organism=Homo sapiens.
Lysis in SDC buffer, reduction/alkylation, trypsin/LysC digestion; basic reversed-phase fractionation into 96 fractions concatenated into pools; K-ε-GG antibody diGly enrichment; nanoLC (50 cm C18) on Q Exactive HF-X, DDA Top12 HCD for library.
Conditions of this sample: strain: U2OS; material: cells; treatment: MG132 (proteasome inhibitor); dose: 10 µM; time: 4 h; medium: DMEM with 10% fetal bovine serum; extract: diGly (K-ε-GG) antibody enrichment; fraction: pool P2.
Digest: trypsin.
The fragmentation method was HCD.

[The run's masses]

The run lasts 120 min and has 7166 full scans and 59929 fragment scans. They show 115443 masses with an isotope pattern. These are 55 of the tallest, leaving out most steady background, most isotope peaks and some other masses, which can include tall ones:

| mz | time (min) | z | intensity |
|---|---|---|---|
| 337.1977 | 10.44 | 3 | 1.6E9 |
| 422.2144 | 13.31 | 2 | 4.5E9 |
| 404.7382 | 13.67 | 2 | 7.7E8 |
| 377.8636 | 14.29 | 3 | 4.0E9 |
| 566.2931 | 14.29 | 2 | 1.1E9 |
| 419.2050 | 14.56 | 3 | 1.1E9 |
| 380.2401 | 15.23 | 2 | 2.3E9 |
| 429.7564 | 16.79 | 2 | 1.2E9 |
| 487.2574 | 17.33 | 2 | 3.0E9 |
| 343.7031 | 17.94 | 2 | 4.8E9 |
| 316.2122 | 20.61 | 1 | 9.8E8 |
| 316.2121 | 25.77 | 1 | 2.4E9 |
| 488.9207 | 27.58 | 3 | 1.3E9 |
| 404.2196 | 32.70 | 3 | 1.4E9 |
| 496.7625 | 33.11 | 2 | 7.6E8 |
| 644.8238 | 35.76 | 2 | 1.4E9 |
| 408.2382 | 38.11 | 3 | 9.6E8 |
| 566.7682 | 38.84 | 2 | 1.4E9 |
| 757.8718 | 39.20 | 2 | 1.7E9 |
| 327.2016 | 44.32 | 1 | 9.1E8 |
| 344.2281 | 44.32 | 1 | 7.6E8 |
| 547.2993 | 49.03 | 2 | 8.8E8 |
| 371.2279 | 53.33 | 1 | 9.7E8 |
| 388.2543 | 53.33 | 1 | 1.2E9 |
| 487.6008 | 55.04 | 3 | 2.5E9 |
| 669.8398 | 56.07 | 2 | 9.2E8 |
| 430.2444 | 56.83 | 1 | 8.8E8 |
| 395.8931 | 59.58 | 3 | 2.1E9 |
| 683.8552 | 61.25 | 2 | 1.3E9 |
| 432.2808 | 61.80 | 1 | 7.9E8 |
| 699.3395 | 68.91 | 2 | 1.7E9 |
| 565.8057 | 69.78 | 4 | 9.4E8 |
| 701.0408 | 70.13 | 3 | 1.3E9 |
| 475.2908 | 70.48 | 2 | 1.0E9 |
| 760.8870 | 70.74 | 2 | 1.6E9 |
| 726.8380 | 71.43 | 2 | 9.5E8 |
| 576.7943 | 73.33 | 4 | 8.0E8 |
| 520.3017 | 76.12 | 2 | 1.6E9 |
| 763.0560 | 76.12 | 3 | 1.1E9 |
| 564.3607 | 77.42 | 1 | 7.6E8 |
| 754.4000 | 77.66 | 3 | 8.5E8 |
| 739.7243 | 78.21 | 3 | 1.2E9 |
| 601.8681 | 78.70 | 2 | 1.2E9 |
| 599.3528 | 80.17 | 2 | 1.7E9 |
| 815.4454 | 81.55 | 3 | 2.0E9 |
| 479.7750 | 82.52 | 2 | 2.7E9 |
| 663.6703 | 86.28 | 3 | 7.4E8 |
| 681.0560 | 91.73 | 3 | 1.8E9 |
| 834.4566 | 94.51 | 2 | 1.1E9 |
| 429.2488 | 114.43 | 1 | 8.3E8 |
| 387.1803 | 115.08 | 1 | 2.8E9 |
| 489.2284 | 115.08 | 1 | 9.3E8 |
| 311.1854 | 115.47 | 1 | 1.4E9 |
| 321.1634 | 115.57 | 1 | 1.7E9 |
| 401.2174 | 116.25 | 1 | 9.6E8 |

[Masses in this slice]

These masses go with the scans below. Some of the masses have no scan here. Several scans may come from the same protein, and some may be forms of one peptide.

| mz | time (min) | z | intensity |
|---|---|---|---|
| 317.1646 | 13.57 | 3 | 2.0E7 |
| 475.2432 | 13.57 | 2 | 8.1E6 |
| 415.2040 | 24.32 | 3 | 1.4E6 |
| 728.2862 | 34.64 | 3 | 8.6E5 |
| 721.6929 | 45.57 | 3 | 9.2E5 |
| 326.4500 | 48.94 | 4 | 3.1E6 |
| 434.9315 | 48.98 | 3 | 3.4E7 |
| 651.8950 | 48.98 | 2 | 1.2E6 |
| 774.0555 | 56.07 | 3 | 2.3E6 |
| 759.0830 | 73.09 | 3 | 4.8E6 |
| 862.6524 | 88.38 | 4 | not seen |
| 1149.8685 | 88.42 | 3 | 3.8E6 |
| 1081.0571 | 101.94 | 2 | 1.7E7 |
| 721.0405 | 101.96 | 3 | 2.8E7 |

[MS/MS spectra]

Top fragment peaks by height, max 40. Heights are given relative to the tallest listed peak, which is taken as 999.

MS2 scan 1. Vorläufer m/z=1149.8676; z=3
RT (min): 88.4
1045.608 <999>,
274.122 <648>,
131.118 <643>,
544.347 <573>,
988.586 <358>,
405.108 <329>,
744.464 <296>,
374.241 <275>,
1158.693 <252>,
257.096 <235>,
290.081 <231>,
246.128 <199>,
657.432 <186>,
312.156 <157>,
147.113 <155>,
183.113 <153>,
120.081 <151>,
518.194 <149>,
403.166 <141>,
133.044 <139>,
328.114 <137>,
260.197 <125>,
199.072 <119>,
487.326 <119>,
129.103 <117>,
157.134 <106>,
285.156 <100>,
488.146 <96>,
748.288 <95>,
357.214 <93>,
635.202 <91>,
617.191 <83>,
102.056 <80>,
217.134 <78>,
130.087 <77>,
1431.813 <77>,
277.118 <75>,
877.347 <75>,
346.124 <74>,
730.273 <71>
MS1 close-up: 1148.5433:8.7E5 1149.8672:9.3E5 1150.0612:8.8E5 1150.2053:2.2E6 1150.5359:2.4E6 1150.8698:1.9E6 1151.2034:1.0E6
Call: LC(+57.02)EDTEFENFQK(+114.04)SC(+57.02)DGSQIGPFSLGLNLK
Confidence: very strong, 99%
Fragment assignments: 102.06 immonium E; 120.08 immonium F; 129.10 y1-H2O; 130.09 y1-NH3; 133.04 immonium C(cam); 147.11 y1; 246.13 a2; 260.20 y2; 274.12 b2; 277.12 internal EF; 285.16 internal GLN; 290.08 internal C(+57.02)E; 328.11 internal EDT-H2O; 346.12 internal EDT; 357.21 y3-NH3; 374.24 y3; 403.17 b3; 405.11 internal C(+57.02)ED; 487.33 y4; 518.19 b4; 544.35 y5; 657.43 y6; 730.27 b6-H2O; 744.46 y7; 748.29 b6; 877.35 b7-H2O; 988.59 y9; 1045.61 y10; 1158.69 y11

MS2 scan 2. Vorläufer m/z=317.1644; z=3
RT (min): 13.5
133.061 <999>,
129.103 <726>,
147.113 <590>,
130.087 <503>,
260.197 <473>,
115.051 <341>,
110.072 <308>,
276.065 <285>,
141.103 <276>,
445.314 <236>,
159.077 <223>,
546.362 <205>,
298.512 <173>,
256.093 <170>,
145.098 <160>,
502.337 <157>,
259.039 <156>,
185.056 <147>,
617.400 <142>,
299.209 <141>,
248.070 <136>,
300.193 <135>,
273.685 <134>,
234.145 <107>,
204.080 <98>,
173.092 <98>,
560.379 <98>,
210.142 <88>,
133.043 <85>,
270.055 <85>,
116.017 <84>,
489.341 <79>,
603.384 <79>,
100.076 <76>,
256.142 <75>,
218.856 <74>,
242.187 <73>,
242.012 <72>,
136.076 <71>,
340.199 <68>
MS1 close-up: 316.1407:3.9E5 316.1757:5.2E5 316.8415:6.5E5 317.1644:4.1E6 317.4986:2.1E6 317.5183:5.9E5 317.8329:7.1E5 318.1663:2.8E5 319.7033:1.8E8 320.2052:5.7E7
Call: DC(+57.02)ATK(+114.04)LK
Confidence: very strong, 99%
Fragment assignments: 129.10 y1-H2O; 130.09 y1-NH3; 133.04 immonium C(cam); 147.11 y1; 242.19 y2-H2O; 248.07 a2; 260.20 y2; 276.07 b2; 502.34 y3; 603.38 y4

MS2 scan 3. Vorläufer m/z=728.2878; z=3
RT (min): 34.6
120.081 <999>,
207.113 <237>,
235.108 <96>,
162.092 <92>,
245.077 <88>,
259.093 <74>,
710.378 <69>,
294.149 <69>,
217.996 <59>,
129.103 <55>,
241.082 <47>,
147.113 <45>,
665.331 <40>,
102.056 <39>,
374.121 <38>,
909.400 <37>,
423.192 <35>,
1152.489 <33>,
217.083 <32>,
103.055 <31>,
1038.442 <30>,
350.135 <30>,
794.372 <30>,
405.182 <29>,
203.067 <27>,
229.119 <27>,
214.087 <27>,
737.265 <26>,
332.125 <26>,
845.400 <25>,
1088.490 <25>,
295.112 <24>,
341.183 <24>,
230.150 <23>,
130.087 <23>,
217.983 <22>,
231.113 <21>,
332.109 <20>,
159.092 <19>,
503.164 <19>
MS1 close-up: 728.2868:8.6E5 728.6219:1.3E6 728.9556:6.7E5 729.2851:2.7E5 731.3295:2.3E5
Call: FSDEEEFM(+15.99)NEDEK(+114.04)EM(+15.99)K
Confidence: very strong, 99%
Fragment assignments: 102.06 immonium E; 120.08 immonium F; 129.10 y1-H2O; 130.09 y1-NH3; 147.11 y1; 203.07 internal SD; 207.11 a2; 217.08 internal DE-CO; 230.15 y2-CH4SO; 235.11 b2; 241.08 internal EE-H2O; 245.08 internal DE; 259.09 internal EE; 294.15 y2; 295.11 internal FM(+15.99); 332.11 internal SDE; 332.13 b3-H2O; 350.14 b3; 374.12 internal DEE; 405.18 y3-H2O; 423.19 y3; 503.16 internal DEEE; 665.33 y4; 737.27 b6; 794.37 y5; 845.40 y6-CH4SO; 909.40 y6; 1038.44 y7; 1088.49 y8-CH4SO; 1152.49 y8

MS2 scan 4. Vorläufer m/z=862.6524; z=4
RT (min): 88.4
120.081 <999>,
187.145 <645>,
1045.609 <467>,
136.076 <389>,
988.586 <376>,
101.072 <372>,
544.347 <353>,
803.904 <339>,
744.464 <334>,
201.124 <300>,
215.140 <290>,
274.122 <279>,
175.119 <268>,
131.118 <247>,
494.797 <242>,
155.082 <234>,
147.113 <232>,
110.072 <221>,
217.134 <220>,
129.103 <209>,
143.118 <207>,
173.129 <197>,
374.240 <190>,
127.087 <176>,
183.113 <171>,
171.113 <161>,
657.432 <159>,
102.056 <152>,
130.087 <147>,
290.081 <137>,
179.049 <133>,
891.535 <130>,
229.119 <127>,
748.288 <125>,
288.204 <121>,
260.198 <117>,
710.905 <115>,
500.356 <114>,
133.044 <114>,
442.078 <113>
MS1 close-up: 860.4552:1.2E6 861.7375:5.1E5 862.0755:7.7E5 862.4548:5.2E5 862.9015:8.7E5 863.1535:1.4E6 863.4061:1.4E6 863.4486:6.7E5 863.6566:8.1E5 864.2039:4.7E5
Same neutral mass as scan 1, in a different charge state and at about the same time. The peaks in common include that scan's y1, y2, y3, y5, y6, y7, y9 and y10.
Call: LC(+57.02)EDTEFENFQK(+114.04)SC(+57.02)DGSQIGPFSLGLNLK
Confidence: strong, 90%
Fragment assignments: 101.07 immonium Q; 102.06 immonium E; 120.08 immonium F; 127.09 internal GP-CO; 129.10 y1-H2O; 130.09 y1-NH3; 133.04 immonium C(cam); 143.12 internal IG-CO; 147.11 y1; 155.08 internal GP; 171.11 internal IG; 173.13 internal SL-CO; 183.11 internal SL-H2O; 201.12 internal SL; 260.20 y2; 274.12 b2; 290.08 internal C(+57.02)E; 374.24 y3; 494.80 y9++; 544.35 y5; 657.43 y6; 744.46 y7; 748.29 b6; 891.54 y8; 988.59 y9; 1045.61 y10

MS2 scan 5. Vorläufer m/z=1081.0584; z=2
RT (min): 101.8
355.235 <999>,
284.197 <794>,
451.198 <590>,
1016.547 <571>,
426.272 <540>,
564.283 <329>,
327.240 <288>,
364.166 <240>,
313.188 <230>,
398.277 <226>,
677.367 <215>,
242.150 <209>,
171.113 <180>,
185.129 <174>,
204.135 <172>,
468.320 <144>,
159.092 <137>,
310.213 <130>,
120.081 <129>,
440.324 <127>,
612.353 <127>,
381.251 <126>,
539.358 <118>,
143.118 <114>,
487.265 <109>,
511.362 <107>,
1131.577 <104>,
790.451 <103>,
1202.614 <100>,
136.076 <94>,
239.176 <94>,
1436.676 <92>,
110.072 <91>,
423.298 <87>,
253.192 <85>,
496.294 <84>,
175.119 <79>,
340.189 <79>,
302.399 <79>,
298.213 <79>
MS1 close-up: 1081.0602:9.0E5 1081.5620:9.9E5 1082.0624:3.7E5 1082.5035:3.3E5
Call: GILAIAWSM(+15.99)ADPELLLSC(+57.02)GK
Confidence: very strong, 99%
Fragment assignments: 143.12 a2; 159.09 immonium W; 171.11 b2; 185.13 internal LA; 204.14 y2; 284.20 b3; 298.21 internal ILA; 327.24 a4; 340.19 internal PEL; 355.24 b4; 364.17 y3; 440.32 a5; 451.20 y4; 468.32 b5; 511.36 a6; 539.36 b6; 564.28 y5; 677.37 y6; 790.45 y7; 1016.55 y9; 1131.58 y10; 1202.61 y11; 1436.68 y13

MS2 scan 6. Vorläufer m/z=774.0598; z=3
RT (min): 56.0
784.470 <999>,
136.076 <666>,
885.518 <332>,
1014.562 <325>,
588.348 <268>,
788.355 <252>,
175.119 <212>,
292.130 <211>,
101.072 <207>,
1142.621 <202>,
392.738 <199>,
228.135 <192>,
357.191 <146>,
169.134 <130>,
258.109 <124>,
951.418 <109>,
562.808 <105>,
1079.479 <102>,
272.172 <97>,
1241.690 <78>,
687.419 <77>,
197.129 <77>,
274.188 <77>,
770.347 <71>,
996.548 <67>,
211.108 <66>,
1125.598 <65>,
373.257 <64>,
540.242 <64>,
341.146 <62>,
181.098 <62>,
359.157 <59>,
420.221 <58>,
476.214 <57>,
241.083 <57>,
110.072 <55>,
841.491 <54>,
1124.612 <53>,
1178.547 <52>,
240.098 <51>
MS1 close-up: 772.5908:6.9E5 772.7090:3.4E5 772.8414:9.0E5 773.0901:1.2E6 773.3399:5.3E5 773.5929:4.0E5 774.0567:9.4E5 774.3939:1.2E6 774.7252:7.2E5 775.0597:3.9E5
Call: NK(+114.04)DGTSAYQVQETPVSQVVR
Confidence: very strong, 99%
Fragment assignments: 101.07 immonium Q; 136.08 immonium Y; 169.13 internal PV-CO; 175.12 y1; 197.13 internal PV; 228.14 internal QV; 240.10 internal QE-H2O; 258.11 internal QE; 274.19 y2; 292.13 internal YQ; 341.15 internal QET-H2O; 357.19 b2; 359.16 internal QET; 373.26 y3; 392.74 y7++; 476.21 b8++; 540.24 b9++; 562.81 y10-H2O++; 588.35 y5; 687.42 y6; 770.35 b7-H2O; 784.47 y7; 788.36 b7; 885.52 y8; 951.42 b8; 996.55 y9-H2O; 1014.56 y9; 1079.48 b9; 1124.61 y10-H2O; 1125.60 y10-NH3; 1142.62 y10; 1178.55 b10; 1241.69 y11

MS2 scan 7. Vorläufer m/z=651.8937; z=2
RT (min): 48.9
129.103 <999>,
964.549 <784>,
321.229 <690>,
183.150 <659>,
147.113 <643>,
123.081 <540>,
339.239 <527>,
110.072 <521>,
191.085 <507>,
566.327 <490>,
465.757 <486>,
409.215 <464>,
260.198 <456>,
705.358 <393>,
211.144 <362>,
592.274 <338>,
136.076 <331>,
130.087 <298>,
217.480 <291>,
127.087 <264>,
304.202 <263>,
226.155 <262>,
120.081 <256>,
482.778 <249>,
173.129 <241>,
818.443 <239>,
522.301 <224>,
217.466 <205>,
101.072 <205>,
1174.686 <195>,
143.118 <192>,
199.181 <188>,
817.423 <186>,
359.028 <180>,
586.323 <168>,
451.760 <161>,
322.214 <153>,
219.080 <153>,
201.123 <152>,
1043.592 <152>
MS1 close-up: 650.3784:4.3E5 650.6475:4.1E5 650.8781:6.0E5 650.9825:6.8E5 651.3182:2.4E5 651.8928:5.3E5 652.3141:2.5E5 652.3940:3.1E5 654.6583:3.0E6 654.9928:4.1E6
Call: KPIPDEHLILK
Confidence: very strong, 99%
Fragment assignments: 110.07 immonium H; 129.10 y1-H2O; 130.09 y1-NH3; 147.11 y1; 183.15 internal PI-CO; 211.14 internal PI; 226.16 b2; 260.20 y2; 321.23 b3-H2O; 322.21 b3-NH3; 339.24 b3; 409.22 b7++; 465.76 b8++; 482.78 y8++; 522.30 b9++; 592.27 internal PDEHL; 705.36 internal PDEHLI; 817.42 b7; 964.55 y8; 1043.59 b9; 1174.69 y10

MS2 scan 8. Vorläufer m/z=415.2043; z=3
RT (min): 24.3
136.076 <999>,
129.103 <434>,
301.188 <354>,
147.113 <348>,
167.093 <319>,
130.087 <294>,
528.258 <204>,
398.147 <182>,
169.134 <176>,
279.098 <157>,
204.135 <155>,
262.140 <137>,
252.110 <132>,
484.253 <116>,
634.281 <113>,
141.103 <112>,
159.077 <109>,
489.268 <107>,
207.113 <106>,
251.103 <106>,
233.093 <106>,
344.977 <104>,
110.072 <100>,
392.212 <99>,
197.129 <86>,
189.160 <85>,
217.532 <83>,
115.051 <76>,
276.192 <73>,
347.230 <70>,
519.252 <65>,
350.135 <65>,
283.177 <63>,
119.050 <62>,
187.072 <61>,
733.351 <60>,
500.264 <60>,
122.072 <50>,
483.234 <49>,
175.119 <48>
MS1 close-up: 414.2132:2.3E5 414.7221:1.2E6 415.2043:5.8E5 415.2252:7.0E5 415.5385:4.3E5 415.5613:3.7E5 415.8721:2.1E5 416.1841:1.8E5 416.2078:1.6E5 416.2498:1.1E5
Call: YDAYK(+114.04)NIDK
Confidence: very strong, 99%
Fragment assignments: 129.10 y1-H2O; 130.09 y1-NH3; 136.08 immonium Y; 147.11 y1; 251.10 a2; 262.14 y2; 279.10 b2; 350.14 b3; 489.27 y4

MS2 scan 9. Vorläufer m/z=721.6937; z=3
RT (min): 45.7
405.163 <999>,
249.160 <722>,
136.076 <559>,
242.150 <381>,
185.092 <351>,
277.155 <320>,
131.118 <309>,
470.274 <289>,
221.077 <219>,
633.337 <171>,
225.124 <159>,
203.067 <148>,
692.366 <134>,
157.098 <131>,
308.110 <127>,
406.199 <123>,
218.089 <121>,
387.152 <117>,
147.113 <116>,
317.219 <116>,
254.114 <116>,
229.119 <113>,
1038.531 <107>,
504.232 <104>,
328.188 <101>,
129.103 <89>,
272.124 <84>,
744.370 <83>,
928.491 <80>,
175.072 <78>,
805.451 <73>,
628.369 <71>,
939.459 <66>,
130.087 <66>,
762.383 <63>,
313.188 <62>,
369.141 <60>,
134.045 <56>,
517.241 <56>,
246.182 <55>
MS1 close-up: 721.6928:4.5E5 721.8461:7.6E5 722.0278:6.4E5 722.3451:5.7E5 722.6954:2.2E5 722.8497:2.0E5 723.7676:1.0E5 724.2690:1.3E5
Call: LQATDK(+114.04)SENEQIEM(+15.99)VAVK
Confidence: strong, 90%
Fragment assignments: 129.10 y1-H2O; 130.09 y1-NH3; 147.11 y1; 225.12 b2-NH3; 242.15 b2; 246.18 y2; 313.19 b3; 317.22 y3; 628.37 y6-CH4SO; 692.37 y6; 805.45 y7

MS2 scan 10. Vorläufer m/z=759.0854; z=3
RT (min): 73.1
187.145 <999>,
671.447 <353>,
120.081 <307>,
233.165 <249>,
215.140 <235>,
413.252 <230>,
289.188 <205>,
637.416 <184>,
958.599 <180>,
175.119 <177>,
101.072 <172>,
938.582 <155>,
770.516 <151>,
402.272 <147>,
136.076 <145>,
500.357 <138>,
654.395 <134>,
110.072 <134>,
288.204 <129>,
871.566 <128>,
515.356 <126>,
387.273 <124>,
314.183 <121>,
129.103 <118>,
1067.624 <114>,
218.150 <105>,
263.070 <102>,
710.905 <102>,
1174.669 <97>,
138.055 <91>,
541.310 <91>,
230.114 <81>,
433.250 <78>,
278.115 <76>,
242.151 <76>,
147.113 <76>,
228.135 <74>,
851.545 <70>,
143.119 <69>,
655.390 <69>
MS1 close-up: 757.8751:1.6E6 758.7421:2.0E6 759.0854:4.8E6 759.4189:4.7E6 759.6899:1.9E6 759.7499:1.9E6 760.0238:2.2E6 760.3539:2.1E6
Call: K(+114.04)AVQLTQAM(+15.99)DTSTVGVLLAAK
Confidence: very strong, 99%
Fragment assignments: 101.07 immonium Q; 129.10 y1-H2O; 147.11 y1; 218.15 y2; 289.19 y3; 314.18 b2; 402.27 y4; 413.25 b3; 433.25 b7-H2O++; 515.36 y5; 541.31 b4; 654.40 b5; 671.45 y7; 770.52 y8; 871.57 y9; 958.60 y10; 1174.67 y12

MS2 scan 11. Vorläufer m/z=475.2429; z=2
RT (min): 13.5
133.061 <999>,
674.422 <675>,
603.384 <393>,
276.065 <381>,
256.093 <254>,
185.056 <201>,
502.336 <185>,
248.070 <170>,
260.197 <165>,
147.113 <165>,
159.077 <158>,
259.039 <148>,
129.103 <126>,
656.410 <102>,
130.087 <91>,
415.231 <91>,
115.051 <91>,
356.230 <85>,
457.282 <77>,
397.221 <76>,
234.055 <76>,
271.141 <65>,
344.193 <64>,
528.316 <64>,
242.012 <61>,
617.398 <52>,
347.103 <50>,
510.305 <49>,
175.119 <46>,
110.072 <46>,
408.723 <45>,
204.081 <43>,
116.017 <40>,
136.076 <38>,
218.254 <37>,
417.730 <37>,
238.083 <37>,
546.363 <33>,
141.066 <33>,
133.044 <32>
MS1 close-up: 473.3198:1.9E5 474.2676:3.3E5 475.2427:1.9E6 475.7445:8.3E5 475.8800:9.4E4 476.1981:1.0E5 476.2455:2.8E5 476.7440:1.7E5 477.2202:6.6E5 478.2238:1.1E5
Same neutral mass as scan 2, at another charge and at about the same time. The peaks in common include that scan's b2, y1, y2, y3 and y4.
Call: DC(+57.02)ATK(+114.04)LK
Confidence: very strong, 99%
Fragment assignments: 129.10 y1-H2O; 130.09 y1-NH3; 133.04 immonium C(cam); 147.11 y1; 248.07 a2; 260.20 y2; 276.07 b2; 344.19 internal TK(+114.04); 347.10 b3; 356.23 internal K(+114.04)L; 397.22 internal ATK(+114.04)-H2O; 408.72 y6-H2O++; 415.23 internal ATK(+114.04); 417.73 y6++; 502.34 y3; 528.32 internal ATK(+114.04)L; 603.38 y4; 656.41 y5-H2O; 674.42 y5

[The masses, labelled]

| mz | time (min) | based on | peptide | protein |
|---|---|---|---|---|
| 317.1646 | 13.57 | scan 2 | DC(+57.02)ATK(+114.04)LK | N4BP2 |
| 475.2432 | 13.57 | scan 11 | DC(+57.02)ATK(+114.04)LK | N4BP2 |
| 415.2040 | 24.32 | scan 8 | YDAYK(+114.04)NIDK | N4BP2 |
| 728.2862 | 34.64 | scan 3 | FSDEEEFM(+15.99)NEDEK(+114.04)EM(+15.99)K | N4BP2 |
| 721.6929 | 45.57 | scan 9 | LQATDK(+114.04)SENEQIEM(+15.99)VAVK | N4BP2 |
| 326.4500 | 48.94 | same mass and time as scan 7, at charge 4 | KPIPDEHLILK | SEC31A |
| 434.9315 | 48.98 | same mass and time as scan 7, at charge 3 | KPIPDEHLILK | SEC31A |
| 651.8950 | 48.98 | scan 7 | KPIPDEHLILK | SEC31A |
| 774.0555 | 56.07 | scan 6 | NK(+114.04)DGTSAYQVQETPVSQVVR | N4BP2 |
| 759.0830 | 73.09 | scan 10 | K(+114.04)AVQLTQAM(+15.99)DTSTVGVLLAAK | SEC31A |
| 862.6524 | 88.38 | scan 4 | LC(+57.02)EDTEFENFQK(+114.04)SC(+57.02)DGSQIGPFSLGLNLK | N4BP2 |
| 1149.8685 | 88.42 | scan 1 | LC(+57.02)EDTEFENFQK(+114.04)SC(+57.02)DGSQIGPFSLGLNLK | N4BP2 |
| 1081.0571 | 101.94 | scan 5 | GILAIAWSM(+15.99)ADPELLLSC(+57.02)GK | SEC31A |
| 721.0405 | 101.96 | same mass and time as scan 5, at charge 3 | GILAIAWSM(+15.99)ADPELLLSC(+57.02)GK | SEC31A |

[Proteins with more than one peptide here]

- Scans 1, 2, 3, 4, 6, 8, 9 and 11: 6 peptides of NEDD4-binding protein 2 (N4BP2, Q86UW6). These scans cover residues 413-432, 692-709, 868-876, 1132-1160, 1324-1339 and 1519-1525 of its 1770 residues.
- Scans 5, 7 and 10: 3 peptides of Protein transport protein Sec31A (SEC31A, O94979). These scans cover residues 262-281, 729-749 and 1110-1120 of its 1220 residues.